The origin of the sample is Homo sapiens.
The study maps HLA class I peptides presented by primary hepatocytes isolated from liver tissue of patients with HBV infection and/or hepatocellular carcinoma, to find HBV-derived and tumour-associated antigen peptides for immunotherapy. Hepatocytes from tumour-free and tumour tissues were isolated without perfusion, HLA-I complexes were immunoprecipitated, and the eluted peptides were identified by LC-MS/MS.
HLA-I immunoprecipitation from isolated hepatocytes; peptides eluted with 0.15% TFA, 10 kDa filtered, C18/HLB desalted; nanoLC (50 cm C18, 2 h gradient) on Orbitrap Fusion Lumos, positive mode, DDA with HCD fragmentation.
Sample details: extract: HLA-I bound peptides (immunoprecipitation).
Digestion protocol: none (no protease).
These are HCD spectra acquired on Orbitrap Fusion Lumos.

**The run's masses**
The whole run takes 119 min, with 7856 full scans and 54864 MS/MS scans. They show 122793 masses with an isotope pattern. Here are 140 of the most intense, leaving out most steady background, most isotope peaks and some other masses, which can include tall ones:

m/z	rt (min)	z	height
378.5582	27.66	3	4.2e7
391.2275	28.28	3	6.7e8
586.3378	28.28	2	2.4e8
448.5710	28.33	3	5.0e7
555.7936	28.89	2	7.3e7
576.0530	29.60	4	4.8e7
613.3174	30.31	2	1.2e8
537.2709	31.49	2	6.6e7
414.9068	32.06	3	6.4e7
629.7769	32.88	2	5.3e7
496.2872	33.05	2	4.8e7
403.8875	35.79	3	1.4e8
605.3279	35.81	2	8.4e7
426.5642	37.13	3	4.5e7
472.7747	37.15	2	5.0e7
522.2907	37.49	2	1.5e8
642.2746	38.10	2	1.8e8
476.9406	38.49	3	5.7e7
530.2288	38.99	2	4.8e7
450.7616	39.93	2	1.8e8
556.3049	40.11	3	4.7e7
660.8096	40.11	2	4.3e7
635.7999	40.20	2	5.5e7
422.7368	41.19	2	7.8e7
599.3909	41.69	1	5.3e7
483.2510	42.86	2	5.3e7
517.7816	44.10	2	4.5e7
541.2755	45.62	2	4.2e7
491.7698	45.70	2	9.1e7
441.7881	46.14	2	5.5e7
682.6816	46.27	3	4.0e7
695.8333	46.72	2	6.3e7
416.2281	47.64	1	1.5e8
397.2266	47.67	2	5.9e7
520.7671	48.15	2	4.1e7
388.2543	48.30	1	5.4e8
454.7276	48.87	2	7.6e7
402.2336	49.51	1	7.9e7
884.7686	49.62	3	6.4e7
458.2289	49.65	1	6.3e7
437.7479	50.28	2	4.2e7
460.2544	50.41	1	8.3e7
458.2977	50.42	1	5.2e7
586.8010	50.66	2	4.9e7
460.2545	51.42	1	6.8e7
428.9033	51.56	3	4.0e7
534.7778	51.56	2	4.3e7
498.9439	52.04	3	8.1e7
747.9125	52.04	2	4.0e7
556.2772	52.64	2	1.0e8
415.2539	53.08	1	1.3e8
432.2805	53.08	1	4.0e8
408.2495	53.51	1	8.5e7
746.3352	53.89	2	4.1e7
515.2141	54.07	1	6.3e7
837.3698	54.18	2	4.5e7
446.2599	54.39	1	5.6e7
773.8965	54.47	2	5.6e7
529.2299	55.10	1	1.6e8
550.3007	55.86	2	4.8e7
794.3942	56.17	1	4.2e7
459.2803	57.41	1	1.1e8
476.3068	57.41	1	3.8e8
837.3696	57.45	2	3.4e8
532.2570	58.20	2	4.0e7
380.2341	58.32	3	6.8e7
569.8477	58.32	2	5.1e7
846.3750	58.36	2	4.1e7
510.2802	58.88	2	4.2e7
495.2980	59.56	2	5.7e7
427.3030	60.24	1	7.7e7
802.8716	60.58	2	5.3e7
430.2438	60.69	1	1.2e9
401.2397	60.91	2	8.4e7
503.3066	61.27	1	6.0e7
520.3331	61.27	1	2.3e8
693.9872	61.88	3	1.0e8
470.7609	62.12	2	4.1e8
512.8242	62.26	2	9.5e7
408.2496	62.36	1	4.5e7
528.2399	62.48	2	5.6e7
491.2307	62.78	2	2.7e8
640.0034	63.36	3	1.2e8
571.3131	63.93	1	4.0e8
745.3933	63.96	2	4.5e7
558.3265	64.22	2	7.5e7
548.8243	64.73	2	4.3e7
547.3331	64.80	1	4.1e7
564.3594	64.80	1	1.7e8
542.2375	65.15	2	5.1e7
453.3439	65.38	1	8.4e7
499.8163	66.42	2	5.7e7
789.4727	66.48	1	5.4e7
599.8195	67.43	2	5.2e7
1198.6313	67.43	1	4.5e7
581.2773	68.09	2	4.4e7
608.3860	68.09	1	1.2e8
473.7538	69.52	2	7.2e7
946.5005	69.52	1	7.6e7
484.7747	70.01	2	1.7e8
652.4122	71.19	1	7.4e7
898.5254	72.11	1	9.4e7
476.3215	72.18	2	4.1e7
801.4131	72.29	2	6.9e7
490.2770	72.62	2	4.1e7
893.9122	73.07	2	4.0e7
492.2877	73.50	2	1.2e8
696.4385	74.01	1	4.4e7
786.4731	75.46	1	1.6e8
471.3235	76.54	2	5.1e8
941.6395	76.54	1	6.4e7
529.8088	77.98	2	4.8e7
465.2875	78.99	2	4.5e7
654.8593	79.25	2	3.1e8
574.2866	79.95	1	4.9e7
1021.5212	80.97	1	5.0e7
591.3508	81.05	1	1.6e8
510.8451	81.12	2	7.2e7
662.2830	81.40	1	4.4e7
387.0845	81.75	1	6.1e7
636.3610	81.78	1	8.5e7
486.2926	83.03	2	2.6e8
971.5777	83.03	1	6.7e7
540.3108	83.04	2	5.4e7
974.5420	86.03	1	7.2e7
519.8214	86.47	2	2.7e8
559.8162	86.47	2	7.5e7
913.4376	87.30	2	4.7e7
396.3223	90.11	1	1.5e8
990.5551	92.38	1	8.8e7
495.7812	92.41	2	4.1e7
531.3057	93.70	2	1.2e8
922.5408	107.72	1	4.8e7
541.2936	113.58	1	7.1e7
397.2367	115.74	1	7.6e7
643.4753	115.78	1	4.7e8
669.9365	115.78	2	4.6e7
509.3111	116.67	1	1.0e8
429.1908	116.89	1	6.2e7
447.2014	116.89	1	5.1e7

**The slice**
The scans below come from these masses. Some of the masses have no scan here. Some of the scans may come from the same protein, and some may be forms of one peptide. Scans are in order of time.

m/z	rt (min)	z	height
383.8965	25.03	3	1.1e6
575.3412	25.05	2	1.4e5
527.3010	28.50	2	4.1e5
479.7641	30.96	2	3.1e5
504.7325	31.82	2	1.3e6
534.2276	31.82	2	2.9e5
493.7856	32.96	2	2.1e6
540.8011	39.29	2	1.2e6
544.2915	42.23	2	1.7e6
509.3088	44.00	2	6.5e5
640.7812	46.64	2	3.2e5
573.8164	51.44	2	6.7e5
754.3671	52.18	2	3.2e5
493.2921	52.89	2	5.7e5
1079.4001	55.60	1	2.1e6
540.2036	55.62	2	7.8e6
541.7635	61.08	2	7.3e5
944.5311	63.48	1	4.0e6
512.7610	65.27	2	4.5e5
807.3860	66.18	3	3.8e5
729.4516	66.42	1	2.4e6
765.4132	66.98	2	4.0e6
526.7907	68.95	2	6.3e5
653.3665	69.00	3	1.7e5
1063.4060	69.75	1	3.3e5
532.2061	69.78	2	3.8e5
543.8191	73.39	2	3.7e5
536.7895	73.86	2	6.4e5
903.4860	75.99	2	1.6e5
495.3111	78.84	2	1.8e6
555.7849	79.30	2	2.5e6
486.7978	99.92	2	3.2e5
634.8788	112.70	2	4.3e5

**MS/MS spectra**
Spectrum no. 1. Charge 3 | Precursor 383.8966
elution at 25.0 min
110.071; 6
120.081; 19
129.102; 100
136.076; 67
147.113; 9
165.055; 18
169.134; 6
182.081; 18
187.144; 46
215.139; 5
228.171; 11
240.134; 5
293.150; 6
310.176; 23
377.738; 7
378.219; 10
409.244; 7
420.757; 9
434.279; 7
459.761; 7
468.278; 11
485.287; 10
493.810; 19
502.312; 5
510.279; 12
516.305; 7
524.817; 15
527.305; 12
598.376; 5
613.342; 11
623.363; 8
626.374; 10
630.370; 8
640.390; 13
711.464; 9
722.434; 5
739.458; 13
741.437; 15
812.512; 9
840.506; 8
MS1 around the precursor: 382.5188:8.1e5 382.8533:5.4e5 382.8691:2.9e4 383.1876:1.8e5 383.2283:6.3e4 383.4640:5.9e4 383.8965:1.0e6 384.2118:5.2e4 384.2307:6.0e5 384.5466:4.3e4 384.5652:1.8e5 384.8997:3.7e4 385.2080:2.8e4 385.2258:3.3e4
Call: TLRNQKVKY (0.99)
Annotated peaks: {"imm. Y": 136.076, "a(2)": 187.144, "y(2)": 310.176, "y(1)": 182.081, "y(8)^2": 524.817, "b(6)": 741.437, "internal RNQK": 527.305, "internal KV": 228.171, "b(5)": 613.342, "y(7)^2": 468.278, "b(4)": 485.287, "precursor-NH3^3": 378.219, "a(7)": 812.512, "b(7)^2": 420.757, "b(7)": 840.506, "y(7)-NH3^2": 459.761, "y(3)": 409.244, "y(8)-NH3^2": 516.305, "y(2)-NH3": 293.150, "b(2)": 215.139}

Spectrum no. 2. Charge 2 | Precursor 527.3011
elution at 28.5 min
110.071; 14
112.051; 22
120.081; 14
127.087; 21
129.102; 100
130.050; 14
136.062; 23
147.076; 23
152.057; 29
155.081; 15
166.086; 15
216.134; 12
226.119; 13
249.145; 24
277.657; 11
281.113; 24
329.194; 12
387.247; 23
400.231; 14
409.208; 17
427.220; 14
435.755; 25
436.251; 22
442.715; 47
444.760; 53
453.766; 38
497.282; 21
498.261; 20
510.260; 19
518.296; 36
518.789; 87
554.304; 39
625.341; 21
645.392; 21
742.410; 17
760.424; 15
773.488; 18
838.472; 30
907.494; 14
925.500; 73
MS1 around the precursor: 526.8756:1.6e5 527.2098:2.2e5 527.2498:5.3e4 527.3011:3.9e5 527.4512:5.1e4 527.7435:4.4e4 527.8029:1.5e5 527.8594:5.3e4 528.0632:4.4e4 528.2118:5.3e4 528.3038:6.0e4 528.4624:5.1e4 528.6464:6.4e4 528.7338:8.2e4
Call: KSSKLTKDF (0.99)
Annotated peaks: {"precursor-NH3^2": 518.789, "y(8)": 925.500, "b(8)^2": 444.760, "precursor-H2O^2": 518.296, "y(7)": 838.472, "b(8)-H2O^2": 435.755, "y(2)": 281.113, "b(7)^2": 387.247, "b(8)-NH3^2": 436.251, "b(6)": 645.392, "y(4)": 510.260, "b(7)": 773.488, "y(3)": 409.208, "y(1)": 166.086, "imm. F": 120.081, "y(8)-H2O": 907.494, "b(2)": 216.134}

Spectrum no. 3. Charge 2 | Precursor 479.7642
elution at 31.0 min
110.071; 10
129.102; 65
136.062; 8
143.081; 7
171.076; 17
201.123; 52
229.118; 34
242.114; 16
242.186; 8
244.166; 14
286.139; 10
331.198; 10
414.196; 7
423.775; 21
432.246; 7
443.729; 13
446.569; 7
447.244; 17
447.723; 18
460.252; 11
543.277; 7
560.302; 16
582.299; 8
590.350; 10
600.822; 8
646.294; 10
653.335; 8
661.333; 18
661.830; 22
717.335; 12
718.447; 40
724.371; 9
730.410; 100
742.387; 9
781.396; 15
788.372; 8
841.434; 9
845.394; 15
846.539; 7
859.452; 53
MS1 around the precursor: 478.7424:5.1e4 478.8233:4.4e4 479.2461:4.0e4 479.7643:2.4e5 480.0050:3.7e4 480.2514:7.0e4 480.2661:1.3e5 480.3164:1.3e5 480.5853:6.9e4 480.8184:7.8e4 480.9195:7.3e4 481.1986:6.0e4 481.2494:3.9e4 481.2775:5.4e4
Call: VEGVDKNVV (0.98)
Annotated peaks: {"y(7)": 730.410, "y(8)": 859.452, "a(2)": 201.123, "b(2)": 229.118, "b(3)": 286.139, "y(3)": 331.198, "b(8)": 841.434}

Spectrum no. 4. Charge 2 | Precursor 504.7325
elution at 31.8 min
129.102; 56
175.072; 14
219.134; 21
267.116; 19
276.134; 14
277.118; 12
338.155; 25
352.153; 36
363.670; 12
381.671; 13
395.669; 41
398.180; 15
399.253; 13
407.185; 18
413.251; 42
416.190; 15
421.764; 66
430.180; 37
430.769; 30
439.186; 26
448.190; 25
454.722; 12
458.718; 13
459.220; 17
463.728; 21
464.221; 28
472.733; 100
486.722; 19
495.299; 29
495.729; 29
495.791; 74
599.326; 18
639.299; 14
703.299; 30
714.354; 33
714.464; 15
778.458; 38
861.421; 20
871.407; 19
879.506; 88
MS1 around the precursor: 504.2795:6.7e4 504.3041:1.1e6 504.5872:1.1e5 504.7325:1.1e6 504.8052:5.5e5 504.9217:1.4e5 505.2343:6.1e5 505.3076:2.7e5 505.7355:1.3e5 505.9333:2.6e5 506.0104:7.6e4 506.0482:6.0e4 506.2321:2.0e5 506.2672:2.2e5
Call: M(+15.99)FDRHSSL (0.99)
Annotated peaks: {"precursor-CH4SO^2": 472.733, "b(6)^2": 395.669, "b(7)-H2O^2": 430.180, "b(5)^2": 352.153, "y(6)": 714.354, "b(5)": 703.299, "precursor-H2O^2": 495.729, "b(7)^2": 439.186, "y(2)": 219.134, "y(7)": 861.421, "a(2)": 267.116, "y(5)": 599.326, "b(5)-CH4SO": 639.299}

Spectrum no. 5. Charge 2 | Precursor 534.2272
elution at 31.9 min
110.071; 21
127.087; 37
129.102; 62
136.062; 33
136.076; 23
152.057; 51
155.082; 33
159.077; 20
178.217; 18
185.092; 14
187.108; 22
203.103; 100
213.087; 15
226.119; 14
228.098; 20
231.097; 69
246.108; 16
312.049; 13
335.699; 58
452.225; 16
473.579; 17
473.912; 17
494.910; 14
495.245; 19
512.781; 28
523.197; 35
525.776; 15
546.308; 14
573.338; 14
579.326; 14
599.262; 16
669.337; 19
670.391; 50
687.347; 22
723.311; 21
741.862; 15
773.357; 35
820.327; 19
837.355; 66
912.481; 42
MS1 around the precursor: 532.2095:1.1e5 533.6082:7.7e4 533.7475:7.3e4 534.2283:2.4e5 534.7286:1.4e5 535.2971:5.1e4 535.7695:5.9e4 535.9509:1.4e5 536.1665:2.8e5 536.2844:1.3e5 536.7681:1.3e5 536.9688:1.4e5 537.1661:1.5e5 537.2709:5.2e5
Call: TENSLHM(+15.99)GY (0.90)
Annotated peaks: {"a(2)": 203.103, "b(2)": 231.097, "y(7)": 837.355, "y(4)": 523.197, "y(7)-CH4SO": 773.357, "imm. Y": 136.076, "y(6)": 723.311, "imm. H": 110.071, "y(7)-NH3": 820.327, "internal NSLH": 452.225, "b(2)-H2O": 213.087}

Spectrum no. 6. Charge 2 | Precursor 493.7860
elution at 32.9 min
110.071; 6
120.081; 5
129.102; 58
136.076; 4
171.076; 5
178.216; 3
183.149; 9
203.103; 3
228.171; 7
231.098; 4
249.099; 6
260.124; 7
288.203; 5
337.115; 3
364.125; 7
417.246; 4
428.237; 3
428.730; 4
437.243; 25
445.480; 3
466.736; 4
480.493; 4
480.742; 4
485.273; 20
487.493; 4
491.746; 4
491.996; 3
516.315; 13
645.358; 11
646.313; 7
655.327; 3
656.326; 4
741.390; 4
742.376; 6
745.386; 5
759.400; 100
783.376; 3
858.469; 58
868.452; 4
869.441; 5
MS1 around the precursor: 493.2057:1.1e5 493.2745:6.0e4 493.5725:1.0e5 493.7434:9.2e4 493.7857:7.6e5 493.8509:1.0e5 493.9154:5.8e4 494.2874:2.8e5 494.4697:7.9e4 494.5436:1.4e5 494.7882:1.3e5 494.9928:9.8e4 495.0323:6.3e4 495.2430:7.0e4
Call: KVNEVERL (0.99)
Annotated peaks: {"y(6)": 759.400, "y(7)": 858.469, "precursor-NH3^2": 485.273, "y(4)": 516.315, "y(5)": 645.358, "b(2)": 228.171, "y(6)-NH3": 742.376, "y(2)": 288.203, "y(3)": 417.246, "y(6)-H2O": 741.390, "b(7)^2": 428.237}

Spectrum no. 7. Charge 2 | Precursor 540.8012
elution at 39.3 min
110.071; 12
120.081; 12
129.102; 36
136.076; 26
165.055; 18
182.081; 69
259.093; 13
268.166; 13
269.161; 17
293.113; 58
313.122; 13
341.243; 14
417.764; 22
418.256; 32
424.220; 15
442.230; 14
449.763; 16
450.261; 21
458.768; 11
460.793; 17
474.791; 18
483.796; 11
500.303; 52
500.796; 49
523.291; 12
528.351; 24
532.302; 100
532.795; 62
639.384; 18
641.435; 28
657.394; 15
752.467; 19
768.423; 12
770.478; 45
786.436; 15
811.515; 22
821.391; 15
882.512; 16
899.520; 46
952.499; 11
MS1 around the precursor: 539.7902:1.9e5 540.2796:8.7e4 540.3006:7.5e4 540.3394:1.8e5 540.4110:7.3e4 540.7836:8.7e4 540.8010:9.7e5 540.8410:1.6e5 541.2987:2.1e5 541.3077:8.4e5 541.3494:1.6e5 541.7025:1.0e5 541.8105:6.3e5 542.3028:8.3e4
Call: KSKAIIEEY (0.98)
Annotated peaks: {"y(1)": 182.081, "y(2)-H2O": 293.113, "b(8)": 899.520, "b(7)": 770.478, "b(6)": 641.435, "imm. Y": 136.076, "b(5)": 528.351, "b(8)^2": 450.261, "b(7)-H2O": 752.467, "y(8)": 952.499}

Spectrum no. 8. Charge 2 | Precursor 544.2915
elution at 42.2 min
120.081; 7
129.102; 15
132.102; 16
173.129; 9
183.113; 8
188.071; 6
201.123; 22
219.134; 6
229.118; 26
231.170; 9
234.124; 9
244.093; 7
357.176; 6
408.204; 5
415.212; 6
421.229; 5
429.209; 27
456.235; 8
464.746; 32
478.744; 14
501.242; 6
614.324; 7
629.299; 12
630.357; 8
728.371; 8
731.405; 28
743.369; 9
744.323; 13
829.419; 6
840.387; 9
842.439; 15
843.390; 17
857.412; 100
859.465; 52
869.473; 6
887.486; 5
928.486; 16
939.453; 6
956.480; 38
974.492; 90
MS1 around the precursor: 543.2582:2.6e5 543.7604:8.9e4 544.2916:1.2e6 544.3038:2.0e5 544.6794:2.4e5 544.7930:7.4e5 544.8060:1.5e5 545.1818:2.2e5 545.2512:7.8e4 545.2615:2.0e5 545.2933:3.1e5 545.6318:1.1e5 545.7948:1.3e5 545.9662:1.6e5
Call: IDQTRENVL (0.99)
Annotated peaks: {"b(7)": 857.412, "y(8)": 974.492, "y(7)": 859.465, "b(8)": 956.480, "y(6)": 731.405, "b(7)^2": 429.209, "b(2)": 229.118, "a(2)": 201.123, "y(1)": 132.102, "a(8)": 928.486, "y(7)-NH3": 842.439, "b(8)^2": 478.744, "b(6)": 743.369, "y(2)": 231.170, "b(7)-NH3": 840.387, "y(5)": 630.357, "b(5)": 614.324, "internal DQ": 244.093, "a(7)": 829.419, "internal DQTR": 501.242, "b(8)-NH3": 939.453, "b(3)": 357.176, "y(7)-H2O^2": 421.229}

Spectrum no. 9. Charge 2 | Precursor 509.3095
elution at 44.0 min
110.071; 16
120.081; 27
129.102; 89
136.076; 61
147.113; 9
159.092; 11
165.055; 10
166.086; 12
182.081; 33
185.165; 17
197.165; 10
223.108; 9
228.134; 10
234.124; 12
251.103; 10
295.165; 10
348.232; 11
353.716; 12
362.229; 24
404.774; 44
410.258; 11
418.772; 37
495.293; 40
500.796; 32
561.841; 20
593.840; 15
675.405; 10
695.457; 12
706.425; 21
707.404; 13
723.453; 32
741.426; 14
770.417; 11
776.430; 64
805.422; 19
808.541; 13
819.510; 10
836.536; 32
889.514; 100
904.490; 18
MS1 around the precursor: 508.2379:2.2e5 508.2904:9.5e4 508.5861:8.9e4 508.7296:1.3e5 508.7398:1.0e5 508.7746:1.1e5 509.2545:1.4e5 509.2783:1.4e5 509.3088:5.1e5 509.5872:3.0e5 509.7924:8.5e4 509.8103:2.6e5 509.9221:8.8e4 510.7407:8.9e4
Call: KLERPVIY (0.98)
Annotated peaks: {"y(7)": 889.514, "y(6)": 776.430, "imm. Y": 136.076, "b(7)^2": 418.772, "y(1)": 182.081, "b(7)": 836.536, "b(6)": 723.453, "precursor-NH3^2": 500.796, "b(6)^2": 362.229, "b(6)-NH3": 706.425, "a(7)": 808.541, "b(6)-NH3^2": 353.716, "a(6)": 695.457, "b(7)-NH3^2": 410.258, "b(7)-NH3": 819.510, "y(2)": 295.165}

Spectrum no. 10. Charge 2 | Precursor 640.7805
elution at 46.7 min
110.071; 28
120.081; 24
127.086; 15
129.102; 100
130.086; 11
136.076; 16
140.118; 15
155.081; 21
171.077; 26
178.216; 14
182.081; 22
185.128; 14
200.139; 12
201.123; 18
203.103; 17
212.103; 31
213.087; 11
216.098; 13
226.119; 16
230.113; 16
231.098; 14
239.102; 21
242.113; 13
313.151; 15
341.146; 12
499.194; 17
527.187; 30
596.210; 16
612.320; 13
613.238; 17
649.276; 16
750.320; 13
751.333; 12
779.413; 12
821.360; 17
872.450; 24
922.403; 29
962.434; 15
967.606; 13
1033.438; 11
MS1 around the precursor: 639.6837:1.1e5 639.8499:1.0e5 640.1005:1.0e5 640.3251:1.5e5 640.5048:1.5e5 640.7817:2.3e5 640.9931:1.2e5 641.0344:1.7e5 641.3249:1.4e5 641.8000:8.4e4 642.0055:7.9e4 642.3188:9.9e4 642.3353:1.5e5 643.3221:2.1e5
Call: AGTETATHWSGY (0.99)
Annotated peaks: {"b(3)-H2O": 212.103, "y(8)": 922.403, "imm. H": 110.071, "y(1)": 182.081, "y(2)": 239.102, "y(7)": 821.360, "y(5)": 649.276, "b(3)": 230.113, "imm. Y": 136.076, "y(6)": 750.320, "b(8)-H2O": 751.333, "b(4)-H2O": 341.146, "y(9)-H2O": 1033.438}

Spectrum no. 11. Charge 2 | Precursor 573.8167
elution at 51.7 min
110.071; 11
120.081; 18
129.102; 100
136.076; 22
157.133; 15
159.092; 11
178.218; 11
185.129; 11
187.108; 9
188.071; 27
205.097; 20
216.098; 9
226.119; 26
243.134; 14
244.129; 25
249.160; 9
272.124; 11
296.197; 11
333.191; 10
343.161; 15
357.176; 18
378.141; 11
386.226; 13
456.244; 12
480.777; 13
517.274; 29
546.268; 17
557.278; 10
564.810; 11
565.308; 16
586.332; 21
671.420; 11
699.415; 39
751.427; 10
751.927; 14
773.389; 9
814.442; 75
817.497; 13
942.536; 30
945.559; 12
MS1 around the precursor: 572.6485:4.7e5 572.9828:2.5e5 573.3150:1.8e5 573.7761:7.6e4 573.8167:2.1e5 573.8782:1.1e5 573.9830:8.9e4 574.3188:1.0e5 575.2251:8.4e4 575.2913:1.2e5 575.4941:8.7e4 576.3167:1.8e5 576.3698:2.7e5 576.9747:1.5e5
Call: SARASIIDKW (0.90)
Annotated peaks: {"b(8)": 814.442, "b(7)": 699.415, "b(9)": 942.536, "b(6)": 586.332, "y(1)": 205.097, "precursor-NH3^2": 565.308, "precursor-H2O^2": 564.810, "a(7)": 671.420, "imm. W": 159.092, "y(2)": 333.191}

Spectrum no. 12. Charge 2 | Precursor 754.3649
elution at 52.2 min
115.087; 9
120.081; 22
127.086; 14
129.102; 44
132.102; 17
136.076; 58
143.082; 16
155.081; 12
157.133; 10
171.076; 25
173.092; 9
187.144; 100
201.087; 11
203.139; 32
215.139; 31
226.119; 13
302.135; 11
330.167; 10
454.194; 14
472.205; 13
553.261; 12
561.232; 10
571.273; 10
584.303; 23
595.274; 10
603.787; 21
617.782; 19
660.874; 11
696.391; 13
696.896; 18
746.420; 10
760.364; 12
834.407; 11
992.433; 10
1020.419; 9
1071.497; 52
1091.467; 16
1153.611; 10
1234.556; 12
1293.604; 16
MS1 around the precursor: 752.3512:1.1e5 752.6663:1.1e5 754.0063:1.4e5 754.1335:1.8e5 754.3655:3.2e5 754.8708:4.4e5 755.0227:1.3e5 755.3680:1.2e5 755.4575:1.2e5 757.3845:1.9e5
Call: TLDDTKPEGNYAAI (0.99)
Annotated peaks: {"a(2)": 187.144, "imm. Y": 136.076, "b(10)": 1071.497, "y(2)": 203.139, "b(2)": 215.139, "b(11)^2": 617.782, "y(1)": 132.102, "y(12)": 1293.604, "internal AA": 143.082, "b(11)": 1234.556, "y(8)": 834.407, "b(3)": 330.167, "internal PEGNY": 561.232, "internal AA-CO": 115.087}

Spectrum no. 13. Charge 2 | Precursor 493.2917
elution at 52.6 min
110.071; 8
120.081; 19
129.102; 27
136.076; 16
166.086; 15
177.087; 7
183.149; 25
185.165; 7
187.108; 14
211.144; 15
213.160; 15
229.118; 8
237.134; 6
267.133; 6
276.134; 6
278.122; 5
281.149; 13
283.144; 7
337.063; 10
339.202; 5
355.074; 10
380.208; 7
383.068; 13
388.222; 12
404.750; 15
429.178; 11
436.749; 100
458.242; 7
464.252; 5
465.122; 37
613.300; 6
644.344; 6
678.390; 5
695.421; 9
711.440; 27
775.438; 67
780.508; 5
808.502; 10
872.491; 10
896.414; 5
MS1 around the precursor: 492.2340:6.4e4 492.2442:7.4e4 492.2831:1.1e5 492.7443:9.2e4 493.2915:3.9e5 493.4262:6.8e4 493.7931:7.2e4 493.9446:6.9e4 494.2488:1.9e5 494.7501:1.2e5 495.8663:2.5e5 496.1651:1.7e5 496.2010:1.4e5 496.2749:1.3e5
Call: IPPTLGM(+15.99)KI (0.90)
Annotated peaks: {"y(8)^2": 436.749, "y(7)": 775.438, "y(7)-CH4SO": 711.440, "a(2)": 183.149, "y(8)-CH4SO^2": 404.750, "b(2)": 211.144, "y(7)^2": 388.222, "y(8)": 872.491, "internal PTLGM(+15.99)K": 644.344, "internal PPTLGM(+15.99)": 613.300, "y(4)": 464.252, "y(6)": 678.390}

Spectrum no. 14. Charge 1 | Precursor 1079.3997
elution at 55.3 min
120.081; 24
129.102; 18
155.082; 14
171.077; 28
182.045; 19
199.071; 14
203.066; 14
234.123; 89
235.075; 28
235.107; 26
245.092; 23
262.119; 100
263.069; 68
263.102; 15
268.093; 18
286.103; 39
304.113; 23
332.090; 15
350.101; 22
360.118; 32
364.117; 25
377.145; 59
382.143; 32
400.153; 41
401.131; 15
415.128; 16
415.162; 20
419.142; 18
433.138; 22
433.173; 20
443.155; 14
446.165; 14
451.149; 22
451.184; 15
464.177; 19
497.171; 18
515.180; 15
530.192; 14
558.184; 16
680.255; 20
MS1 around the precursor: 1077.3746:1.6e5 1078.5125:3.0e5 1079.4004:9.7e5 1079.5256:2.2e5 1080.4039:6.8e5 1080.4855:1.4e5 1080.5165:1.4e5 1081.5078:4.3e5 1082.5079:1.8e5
Call: NFDSTDM(+15.99)SF (0.99)
Annotated peaks: {"b(2)": 262.119, "a(2)": 234.123, "b(3)": 377.145, "y(3)": 400.153, "internal DST-H2O": 286.103, "y(3)-H2O": 382.143, "y(2)-H2O": 235.107, "internal TDM(+15.99)": 364.117, "imm. F": 120.081, "internal DST": 304.113, "internal STDM(+15.99)": 451.149, "internal DM(+15.99)S": 350.101, "b(6)": 680.255, "b(4)": 464.177, "internal DSTD": 419.142, "y(4)-H2O": 497.171, "y(4)": 515.180, "internal DM(+15.99)S-H2O": 332.090, "y(4)-CH4SO": 451.184, "b(4)-H2O": 446.165}

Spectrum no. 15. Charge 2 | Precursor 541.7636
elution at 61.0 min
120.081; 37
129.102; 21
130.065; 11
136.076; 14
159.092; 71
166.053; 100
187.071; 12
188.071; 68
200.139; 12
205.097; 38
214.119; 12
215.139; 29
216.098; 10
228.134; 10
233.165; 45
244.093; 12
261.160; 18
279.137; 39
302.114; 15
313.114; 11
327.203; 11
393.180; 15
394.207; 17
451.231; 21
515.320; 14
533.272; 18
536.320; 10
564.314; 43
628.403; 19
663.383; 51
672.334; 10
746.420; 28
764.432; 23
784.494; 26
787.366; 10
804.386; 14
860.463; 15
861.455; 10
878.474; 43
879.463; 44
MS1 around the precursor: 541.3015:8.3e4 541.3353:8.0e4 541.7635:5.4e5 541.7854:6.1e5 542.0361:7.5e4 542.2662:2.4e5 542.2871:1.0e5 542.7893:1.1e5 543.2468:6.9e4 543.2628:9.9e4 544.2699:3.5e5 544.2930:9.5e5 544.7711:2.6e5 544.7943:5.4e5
Call: IFNESVNIM(+15.99) (0.99)
Annotated peaks: {"y(1)": 166.053, "a(2)": 233.165, "y(2)": 279.137, "imm. F": 120.081, "y(2)-CH4SO": 215.139, "b(2)": 261.160, "y(3)": 393.180, "b(7)": 804.386, "internal VNI": 327.203, "b(6)-H2O": 672.334, "b(7)-NH3": 787.366}

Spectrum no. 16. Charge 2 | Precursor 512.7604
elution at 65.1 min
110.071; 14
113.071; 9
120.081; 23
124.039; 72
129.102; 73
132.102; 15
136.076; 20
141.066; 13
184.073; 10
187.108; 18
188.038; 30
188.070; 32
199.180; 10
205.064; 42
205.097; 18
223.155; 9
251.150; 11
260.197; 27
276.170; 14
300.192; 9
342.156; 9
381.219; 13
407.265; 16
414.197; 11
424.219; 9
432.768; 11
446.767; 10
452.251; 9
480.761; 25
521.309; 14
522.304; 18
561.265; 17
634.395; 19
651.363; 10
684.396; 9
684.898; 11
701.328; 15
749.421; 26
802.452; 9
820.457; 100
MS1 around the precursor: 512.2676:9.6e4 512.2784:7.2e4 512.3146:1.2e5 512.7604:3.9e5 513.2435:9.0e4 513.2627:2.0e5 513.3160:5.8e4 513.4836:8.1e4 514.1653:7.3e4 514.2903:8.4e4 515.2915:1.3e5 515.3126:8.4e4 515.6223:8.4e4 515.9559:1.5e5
Call: GM(+15.99)ADLNFKI (0.99)
Annotated peaks: {"y(7)": 820.457, "b(2)": 205.064, "y(2)": 260.197, "y(6)": 749.421, "precursor-CH4SO^2": 480.761, "imm. F": 120.081, "y(5)": 634.395, "y(3)": 407.265, "y(1)": 132.102, "b(7)-CH4SO": 701.328, "y(4)": 521.309, "b(2)-CH4SO": 141.066, "internal ADLN": 414.197, "y(7)-H2O": 802.452}

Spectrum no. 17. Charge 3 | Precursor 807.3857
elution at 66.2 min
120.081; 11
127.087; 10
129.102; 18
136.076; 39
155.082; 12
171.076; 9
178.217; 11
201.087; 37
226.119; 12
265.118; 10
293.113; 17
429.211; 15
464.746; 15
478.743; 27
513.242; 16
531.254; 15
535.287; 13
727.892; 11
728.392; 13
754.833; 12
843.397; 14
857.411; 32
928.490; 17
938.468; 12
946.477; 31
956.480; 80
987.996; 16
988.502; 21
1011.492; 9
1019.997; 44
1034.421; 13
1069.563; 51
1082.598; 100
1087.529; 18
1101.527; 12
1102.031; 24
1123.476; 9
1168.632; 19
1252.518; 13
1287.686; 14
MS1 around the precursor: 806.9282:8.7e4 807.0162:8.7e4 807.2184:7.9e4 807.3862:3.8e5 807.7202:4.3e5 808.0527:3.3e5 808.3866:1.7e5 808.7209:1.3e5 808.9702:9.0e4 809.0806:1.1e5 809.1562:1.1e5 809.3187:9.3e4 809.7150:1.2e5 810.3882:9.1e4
Compared with scan 8, the neutral mass is about 1332.57 Da heavier. The peaks in common include scan 8's b(7), b(7)^2, b(8) and b(8)^2.
Call: IDQTRENVLVETLNHEM(+15.99)YEA (0.90)
Annotated peaks: {"b(8)": 956.480, "b(9)": 1069.563, "b(17)^2": 1019.997, "imm. Y": 136.076, "y(2)-H2O": 201.087, "b(7)": 857.411, "b(16)^2": 946.477, "b(8)^2": 478.743, "b(18)^2 iso1": 1102.031, "b(10)": 1168.632, "a(8)": 928.490, "internal YE": 293.113, "b(7)^2": 429.211, "y(10)": 1252.518, "b(9)^2": 535.287, "b(8)-H2O": 938.468, "b(18)^2": 1101.527, "internal YE-CO": 265.118, "y(9)": 1123.476, "b(17)-NH3^2": 1011.492}

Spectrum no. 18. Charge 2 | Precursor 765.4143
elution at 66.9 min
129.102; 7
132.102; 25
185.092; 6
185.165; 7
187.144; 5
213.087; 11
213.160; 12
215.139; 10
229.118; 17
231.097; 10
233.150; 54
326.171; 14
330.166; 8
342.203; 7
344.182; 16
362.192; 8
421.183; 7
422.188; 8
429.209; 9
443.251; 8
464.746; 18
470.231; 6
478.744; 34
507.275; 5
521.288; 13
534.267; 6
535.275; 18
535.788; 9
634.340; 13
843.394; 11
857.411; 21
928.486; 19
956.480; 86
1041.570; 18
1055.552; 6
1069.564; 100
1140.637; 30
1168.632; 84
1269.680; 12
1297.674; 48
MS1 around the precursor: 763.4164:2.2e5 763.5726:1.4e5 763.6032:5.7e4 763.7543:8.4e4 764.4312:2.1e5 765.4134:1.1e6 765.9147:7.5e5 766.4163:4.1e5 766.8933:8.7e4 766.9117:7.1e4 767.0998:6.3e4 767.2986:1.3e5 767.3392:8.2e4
Against scan 8, the neutral mass is about 442.25 Da heavier. The peaks in common include that scan's b(2), b(7), b(7)^2, b(8), b(8)^2 and y(1).
Call: IDQTRENVLVETL (0.99)
Annotated peaks: {"b(9)": 1069.564, "b(8)": 956.480, "b(10)": 1168.632, "y(2)": 233.150, "b(11)": 1297.674, "b(8)^2": 478.744, "a(10)": 1140.637, "y(1)": 132.102, "b(7)": 857.411, "a(8)": 928.486, "a(9)": 1041.570, "b(2)": 229.118, "y(3)-H2O": 344.182, "a(11)": 1269.680, "internal VL": 213.160, "internal ET-H2O": 213.087, "internal ET": 231.097, "y(2)-H2O": 215.139, "b(7)^2": 429.209, "internal VET": 330.166, "y(4)-H2O": 443.251, "y(3)": 362.192, "internal VL-CO": 185.165, "internal LVE": 342.203, "b(8)-NH3^2": 470.231}

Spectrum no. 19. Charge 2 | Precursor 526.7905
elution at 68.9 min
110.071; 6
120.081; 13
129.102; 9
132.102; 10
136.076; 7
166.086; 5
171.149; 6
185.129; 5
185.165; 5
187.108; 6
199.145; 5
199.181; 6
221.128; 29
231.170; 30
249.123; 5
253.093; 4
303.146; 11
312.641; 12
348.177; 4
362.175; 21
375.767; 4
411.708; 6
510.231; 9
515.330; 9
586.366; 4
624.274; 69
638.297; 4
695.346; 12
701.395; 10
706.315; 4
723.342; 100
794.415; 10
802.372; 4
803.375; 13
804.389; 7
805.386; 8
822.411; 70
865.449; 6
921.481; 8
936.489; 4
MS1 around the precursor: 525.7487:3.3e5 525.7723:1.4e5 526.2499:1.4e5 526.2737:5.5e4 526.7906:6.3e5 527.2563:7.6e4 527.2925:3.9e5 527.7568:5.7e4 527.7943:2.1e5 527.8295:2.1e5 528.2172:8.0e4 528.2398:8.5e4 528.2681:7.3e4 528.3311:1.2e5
Call: HDSGLNVVVL (0.99)
Annotated peaks: {"b(7)": 723.342, "b(8)": 822.411, "b(6)": 624.274, "y(2)": 231.170, "b(7)^2": 362.175, "b(6)^2": 312.641, "a(7)": 695.346, "y(1)": 132.102, "a(8)": 794.415, "b(5)": 510.231, "b(8)-NH3": 805.386, "b(9)": 921.481, "imm. H": 110.071, "internal VV-CO": 171.149, "b(8)^2": 411.708, "internal VV": 199.145, "b(7)-NH3": 706.315, "b(2)": 253.093}

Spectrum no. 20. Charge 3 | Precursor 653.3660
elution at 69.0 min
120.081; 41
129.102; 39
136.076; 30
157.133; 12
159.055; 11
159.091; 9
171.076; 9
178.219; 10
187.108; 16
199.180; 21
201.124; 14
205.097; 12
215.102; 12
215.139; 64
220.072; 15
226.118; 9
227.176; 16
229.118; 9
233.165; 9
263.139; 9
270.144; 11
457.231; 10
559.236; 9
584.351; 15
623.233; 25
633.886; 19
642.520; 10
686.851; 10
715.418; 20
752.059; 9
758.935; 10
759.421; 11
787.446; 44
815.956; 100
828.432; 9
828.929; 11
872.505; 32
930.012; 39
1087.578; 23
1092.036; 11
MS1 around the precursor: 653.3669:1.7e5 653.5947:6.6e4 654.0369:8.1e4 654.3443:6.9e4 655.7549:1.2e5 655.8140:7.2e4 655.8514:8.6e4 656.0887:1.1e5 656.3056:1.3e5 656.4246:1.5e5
Call: VDLGGSYVGPTQNRILRL (0.90)
Annotated peaks: {"y(15)^2": 815.956, "y(14)^2": 787.446, "y(17)^2": 930.012, "y(16)^2": 872.505, "imm. Y": 136.076, "internal IL-CO": 199.180, "y(12)^2": 715.418, "y(11)^2": 633.886, "internal IL": 227.176, "a(2)": 187.108, "y(10)^2": 584.351, "internal DL-CO": 201.124, "b(2)": 215.102, "y(13)^2": 758.935, "internal YV": 263.139, "internal DL": 229.118}

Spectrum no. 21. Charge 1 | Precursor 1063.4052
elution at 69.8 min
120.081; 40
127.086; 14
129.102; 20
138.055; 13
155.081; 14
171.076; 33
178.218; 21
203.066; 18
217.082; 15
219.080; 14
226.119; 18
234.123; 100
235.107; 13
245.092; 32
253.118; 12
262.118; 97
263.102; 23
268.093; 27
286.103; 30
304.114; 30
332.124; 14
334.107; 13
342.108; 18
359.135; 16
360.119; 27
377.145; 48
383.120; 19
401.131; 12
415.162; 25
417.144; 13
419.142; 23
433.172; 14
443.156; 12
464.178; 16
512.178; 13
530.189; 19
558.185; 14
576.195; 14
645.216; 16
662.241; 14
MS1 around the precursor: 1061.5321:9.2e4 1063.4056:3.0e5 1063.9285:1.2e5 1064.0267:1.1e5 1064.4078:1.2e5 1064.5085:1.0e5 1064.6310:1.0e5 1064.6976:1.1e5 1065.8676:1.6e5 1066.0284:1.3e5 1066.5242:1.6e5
Against scan 14, this peptide measures about 15.99 Da lighter. Shared peaks include that scan's b(2), b(3) and b(4).
Call: NFDSTDMSF (0.98)
Annotated peaks: {"a(2)": 234.123, "b(2)": 262.118, "b(3)": 377.145, "imm. F": 120.081, "internal DST": 304.114, "internal DST-H2O": 286.103, "internal DSTD": 419.142, "b(4)": 464.178, "b(6)-H2O": 662.241, "internal DMS": 334.107, "y(2)-H2O": 235.107, "y(2)": 253.118}

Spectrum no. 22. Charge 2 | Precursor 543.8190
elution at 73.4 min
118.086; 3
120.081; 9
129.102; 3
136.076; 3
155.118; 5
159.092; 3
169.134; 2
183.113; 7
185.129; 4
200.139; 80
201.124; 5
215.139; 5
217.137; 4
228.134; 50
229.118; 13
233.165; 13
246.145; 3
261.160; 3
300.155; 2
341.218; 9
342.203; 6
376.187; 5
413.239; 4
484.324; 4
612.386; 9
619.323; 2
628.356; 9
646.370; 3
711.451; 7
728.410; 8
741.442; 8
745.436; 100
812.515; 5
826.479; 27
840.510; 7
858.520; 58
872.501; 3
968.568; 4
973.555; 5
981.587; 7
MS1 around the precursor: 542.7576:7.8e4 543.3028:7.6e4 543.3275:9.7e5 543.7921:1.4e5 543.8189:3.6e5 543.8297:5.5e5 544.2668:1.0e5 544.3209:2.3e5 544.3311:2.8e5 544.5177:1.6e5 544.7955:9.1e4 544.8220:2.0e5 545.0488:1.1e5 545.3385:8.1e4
Call: LFDVQLRPV (0.99)
Annotated peaks: {"y(7)": 826.479, "a(2)": 233.165, "imm. F": 120.081, "y(5)": 612.386, "y(6)": 711.451, "y(8)": 973.555, "b(3)": 376.187, "y(2)": 215.139, "y(4)": 484.324, "b(2)": 261.160, "b(7)": 872.501, "y(1)": 118.086}
Further peaks fit a co-eluting peptide: NIIPRFVQV (2+, m/z 543.33): b(2) 228.134, y(2) 246.145, b(3) 341.218, b(6) 741.442, y(6) 745.436, b(7) 840.510, y(7) 858.520, b(8) 968.568

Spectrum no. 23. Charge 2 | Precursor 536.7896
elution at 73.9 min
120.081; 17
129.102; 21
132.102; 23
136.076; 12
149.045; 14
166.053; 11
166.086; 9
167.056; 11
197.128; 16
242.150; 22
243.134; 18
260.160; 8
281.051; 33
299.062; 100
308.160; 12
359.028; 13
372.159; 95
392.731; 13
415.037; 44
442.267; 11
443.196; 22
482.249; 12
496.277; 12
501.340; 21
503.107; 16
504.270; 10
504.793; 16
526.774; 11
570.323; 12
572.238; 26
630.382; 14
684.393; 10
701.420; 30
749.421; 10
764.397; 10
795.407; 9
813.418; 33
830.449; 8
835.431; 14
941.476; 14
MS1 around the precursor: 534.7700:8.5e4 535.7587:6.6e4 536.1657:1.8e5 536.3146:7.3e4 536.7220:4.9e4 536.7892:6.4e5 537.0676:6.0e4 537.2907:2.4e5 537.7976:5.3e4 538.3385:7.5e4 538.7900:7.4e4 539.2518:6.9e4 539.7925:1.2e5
Call: (-17.03)-QLM(+15.99)AEKLQL (0.99)
Annotated peaks: {"b(3)": 372.159, "b(7)": 813.418, "y(6)": 701.420, "b(5)": 572.238, "y(1)": 132.102, "y(2)-H2O": 242.150, "b(4)": 443.196, "y(4)": 501.340, "y(2)-NH3": 243.134, "precursor-CH4SO^2": 504.793, "a(2)": 197.128, "b(8)": 941.476, "y(5)": 630.382, "b(3)-CH4SO": 308.160, "internal AEKL": 442.267, "b(7)-CH4SO": 749.421, "y(6)-NH3": 684.393, "b(7)-H2O": 795.407, "y(7)-H2O": 830.449, "y(2)": 260.160}

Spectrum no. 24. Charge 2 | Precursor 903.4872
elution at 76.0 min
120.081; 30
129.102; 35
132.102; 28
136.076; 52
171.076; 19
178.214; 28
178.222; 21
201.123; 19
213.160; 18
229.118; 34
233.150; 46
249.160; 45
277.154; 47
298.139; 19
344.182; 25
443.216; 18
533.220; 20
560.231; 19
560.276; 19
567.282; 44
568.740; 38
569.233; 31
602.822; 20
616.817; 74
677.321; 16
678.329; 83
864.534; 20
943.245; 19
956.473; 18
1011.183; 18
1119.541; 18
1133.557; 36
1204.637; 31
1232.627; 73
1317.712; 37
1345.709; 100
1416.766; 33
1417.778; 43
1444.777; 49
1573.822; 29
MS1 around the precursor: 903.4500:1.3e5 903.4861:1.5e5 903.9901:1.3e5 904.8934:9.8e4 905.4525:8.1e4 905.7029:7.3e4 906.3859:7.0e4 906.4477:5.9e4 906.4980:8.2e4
Compared with scan 18, this peptide measures about 276.15 Da heavier. Shared peaks include that scan's y(1) and y(2). Shifted by that mass, divided by the ion's charge: that scan's b(7) to 1133.557 (b(9) here), b(7)^2 to 567.282 (b(9)^2 here), b(8) to 1232.627 (b(10) here), b(8)^2 to 616.817 (b(10)^2 here), b(9) to 1345.709 (b(11) here).
Call: IYIDQTRENVLVETL (0.99)
Annotated peaks: {"b(11)": 1345.709, "b(10)^2": 616.817, "b(10)": 1232.627, "imm. Y": 136.076, "b(12)": 1444.777, "b(2)": 277.154, "y(2)": 233.150, "a(2)": 249.160, "b(9)^2": 567.282, "a(11)": 1317.712, "b(9)": 1133.557, "internal ID": 229.118, "a(10)": 1204.637, "b(13)": 1573.822, "y(1)": 132.102, "y(3)-H2O": 344.182, "internal ID-CO": 201.123, "internal VL": 213.160}

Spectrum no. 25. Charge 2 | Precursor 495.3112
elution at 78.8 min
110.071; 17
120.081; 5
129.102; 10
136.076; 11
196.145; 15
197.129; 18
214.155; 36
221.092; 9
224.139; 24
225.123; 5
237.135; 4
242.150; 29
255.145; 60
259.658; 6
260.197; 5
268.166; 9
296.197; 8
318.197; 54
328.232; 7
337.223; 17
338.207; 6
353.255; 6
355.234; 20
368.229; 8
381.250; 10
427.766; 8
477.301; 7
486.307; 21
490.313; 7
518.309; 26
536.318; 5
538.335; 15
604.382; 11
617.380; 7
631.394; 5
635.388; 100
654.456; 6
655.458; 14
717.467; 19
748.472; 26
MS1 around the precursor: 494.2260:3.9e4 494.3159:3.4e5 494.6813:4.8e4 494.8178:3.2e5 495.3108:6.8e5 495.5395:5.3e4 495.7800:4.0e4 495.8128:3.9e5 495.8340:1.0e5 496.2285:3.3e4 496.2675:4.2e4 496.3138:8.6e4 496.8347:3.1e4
Call: QLLPGLIHV (0.99)
Annotated peaks: {"y(6)": 635.388, "y(2)": 255.145, "y(6)^2": 318.197, "a(2)": 214.155, "b(2)": 242.150, "y(7)": 748.472, "internal PGLIH": 518.309, "b(2)-H2O": 224.139, "precursor-H2O^2": 486.307, "b(3)": 355.234, "b(7)-H2O": 717.467, "b(3)-H2O": 337.223, "imm. H": 110.071, "y(5)": 538.335, "b(6)-H2O": 604.382, "internal LLPG": 381.250, "internal LPG": 268.166, "y(3)": 368.229, "b(8)-H2O^2": 427.766, "b(3)-NH3": 338.207, "b(2)-NH3": 225.123, "y(2)-H2O": 237.135}

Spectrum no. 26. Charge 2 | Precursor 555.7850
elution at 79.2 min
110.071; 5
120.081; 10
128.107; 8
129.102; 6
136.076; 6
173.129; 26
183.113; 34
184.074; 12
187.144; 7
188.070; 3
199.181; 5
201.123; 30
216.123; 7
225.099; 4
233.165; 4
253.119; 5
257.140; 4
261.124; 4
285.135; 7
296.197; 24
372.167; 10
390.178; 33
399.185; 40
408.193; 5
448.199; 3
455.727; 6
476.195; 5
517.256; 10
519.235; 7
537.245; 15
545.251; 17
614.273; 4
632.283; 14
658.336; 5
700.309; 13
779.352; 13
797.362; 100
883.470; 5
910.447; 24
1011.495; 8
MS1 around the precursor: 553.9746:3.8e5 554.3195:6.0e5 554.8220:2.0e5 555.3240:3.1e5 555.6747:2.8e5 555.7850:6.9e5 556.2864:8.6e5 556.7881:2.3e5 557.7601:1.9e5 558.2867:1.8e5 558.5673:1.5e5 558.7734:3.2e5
Call: VTLPYFHSF (0.99)
Annotated peaks: {"y(6)": 797.362, "y(6)^2": 399.185, "b(2)-H2O": 183.113, "y(3)": 390.178, "b(2)": 201.123, "a(2)": 173.129, "b(3)-H2O": 296.197, "y(7)": 910.447, "internal PYFH": 545.251, "y(4)": 537.245, "internal PYFHS": 632.283, "y(6)-H2O": 779.352, "y(5)": 700.309, "imm. F": 120.081, "y(3)-H2O": 372.167, "y(8)": 1011.495, "internal FH": 285.135, "y(4)-H2O": 519.235, "imm. Y": 136.076, "y(7)^2": 455.727, "imm. H": 110.071, "y(2)": 253.119, "internal PYF": 408.193, "internal PY": 261.124, "internal HS": 225.099, "internal FH-CO": 257.140, "internal YFH": 448.199}

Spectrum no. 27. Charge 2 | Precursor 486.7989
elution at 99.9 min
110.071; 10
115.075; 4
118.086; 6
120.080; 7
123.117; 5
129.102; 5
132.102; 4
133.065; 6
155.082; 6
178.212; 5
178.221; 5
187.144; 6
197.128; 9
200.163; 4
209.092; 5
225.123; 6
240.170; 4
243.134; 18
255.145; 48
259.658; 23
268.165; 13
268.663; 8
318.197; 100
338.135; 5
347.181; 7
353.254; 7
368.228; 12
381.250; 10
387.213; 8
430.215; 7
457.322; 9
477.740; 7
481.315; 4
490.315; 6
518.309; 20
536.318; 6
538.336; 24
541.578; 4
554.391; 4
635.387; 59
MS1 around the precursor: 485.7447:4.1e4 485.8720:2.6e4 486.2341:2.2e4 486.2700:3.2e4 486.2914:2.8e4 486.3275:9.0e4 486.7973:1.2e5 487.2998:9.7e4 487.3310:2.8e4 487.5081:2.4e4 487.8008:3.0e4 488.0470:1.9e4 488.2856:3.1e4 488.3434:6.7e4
Compared with scan 25, the neutral mass is about 17.02 Da lighter. The peaks in common include scan 25's y(2), y(3), y(5), y(6) and y(6)^2. Moved by the same mass: that scan's b(2) to 225.123.
Call: (-17.03)-QLLPGLIHV (0.99)
Annotated peaks: {"y(6)^2": 318.197, "y(6)": 635.387, "y(2)": 255.145, "y(5)": 538.336, "internal PGLIH": 518.309, "internal LPG": 268.165, "y(3)": 368.228, "internal LLPG": 381.250, "imm. H": 110.071, "a(2)": 197.128, "internal PG": 155.082, "b(2)": 225.123, "y(1)": 118.086, "y(4)": 481.315}

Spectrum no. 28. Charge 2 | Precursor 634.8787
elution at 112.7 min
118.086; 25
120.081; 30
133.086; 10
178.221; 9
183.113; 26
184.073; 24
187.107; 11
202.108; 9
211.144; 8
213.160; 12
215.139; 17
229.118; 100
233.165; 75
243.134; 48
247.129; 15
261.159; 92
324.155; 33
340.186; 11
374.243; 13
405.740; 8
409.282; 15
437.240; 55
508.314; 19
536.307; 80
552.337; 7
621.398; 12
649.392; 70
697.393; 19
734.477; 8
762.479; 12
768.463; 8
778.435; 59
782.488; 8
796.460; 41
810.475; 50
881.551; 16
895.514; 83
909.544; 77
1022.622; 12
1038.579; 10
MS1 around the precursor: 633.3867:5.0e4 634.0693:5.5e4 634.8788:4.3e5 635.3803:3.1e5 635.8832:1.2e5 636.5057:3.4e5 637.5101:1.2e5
Call: FLLPPELVLEV (0.99)
Annotated peaks: {"y(2)-H2O": 229.118, "b(2)": 261.159, "y(8)": 895.514, "internal PPELV": 536.307, "b(8)": 909.544, "a(2)": 233.165, "internal PPELVL": 649.392, "internal LPPE": 437.240, "b(7)": 810.475, "internal EL": 243.134, "internal PPE": 324.155, "imm. F": 120.081, "y(1)": 118.086, "b(6)": 697.393, "internal EL-CO": 215.139, "a(8)": 881.551, "y(2)": 247.129, "b(3)": 374.243, "internal LV": 213.160, "b(9)": 1022.622, "internal PEL": 340.186, "internal LP": 211.144, "internal PELVL": 552.337}

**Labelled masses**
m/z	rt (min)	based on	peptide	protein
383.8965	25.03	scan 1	TLRNQKVKY	MAOB
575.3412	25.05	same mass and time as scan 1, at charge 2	TLRNQKVKY	MAOB
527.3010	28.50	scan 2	KSSKLTKDF	MYH9
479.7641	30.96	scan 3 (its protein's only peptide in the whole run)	VEGVDKNVV	CCDC168 (rests on one peptide)
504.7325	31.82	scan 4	M(+15.99)FDRHSSL	CLTC
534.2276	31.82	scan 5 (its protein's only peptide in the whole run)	TENSLHM(+15.99)GY	KRIT1 (rests on one peptide)
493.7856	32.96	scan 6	KVNEVERL	MAOB
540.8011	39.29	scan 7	KSKAIIEEY	EIF4G1
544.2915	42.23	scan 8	IDQTRENVL	MAOB
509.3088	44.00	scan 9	KLERPVIY	MAOB
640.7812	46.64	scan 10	AGTETATHWSGY	MAOB
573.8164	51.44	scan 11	SARASIIDKW	MYO10
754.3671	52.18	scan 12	TLDDTKPEGNYAAI	MAOB
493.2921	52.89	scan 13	IPPTLGM(+15.99)KI	MAOB
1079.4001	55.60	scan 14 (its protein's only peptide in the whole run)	NFDSTDM(+15.99)SF	HIDE1 (rests on one peptide)
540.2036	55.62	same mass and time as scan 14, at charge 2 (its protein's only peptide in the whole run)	NFDSTDM(+15.99)SF	HIDE1 (rests on one peptide)
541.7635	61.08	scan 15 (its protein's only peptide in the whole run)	IFNESVNIM(+15.99)	CYP4F2 (or a close relative) (rests on one peptide)
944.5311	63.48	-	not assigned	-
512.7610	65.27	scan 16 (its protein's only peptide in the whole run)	GM(+15.99)ADLNFKI	HECTD2 (rests on one peptide)
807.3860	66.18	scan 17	IDQTRENVLVETLNHEM(+15.99)YEA	MAOB
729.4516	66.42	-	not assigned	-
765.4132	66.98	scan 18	IDQTRENVLVETL	MAOB
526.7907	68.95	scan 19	HDSGLNVVVL	MAOB
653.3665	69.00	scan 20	VDLGGSYVGPTQNRILRL	MAOB
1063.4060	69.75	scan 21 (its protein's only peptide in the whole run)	NFDSTDMSF	HIDE1 (rests on one peptide)
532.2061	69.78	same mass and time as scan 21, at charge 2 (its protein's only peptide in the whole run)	NFDSTDMSF	HIDE1 (rests on one peptide)
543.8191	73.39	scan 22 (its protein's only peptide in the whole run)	LFDVQLRPV	MTTP (rests on one peptide)
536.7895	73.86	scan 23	(-17.03)-QLM(+15.99)AEKLQL	MYH9
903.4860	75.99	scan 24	IYIDQTRENVLVETL	MAOB
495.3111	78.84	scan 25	QLLPGLIHV	NOS3
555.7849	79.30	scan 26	VTLPYFHSF	MYO10
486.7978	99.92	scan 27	(-17.03)-QLLPGLIHV	NOS3
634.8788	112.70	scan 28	FLLPPELVLEV	NOS3

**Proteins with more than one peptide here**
- Scans 1, 6, 8, 9, 10, 12, 13, 17, 18, 19, 20 and 24: 12 peptides of Amine oxidase [flavin-containing] B (MAOB, P27338). These scans cover residues 24-33, 45-71, 81-88, 230-257, 264-272, 327-340 and 424-435 of its 520 residues.
- Scans 2 and 23: 2 peptides of Myosin-9 (MYH9, P35579). These scans cover residues 877-885 and 1295-1303 of its 1960 residues.
- Scans 11 and 26: 2 peptides of Unconventional myosin-X (MYO10, Q9HD67). These scans cover residues 1173-1181 and 1919-1928 of its 2058 residues.
- Scans 25, 27 and 28: 2 peptides of Nitric oxide synthase 3 (NOS3, P29474). These scans cover residues 303-313 and 745-753 of its 1203 residues.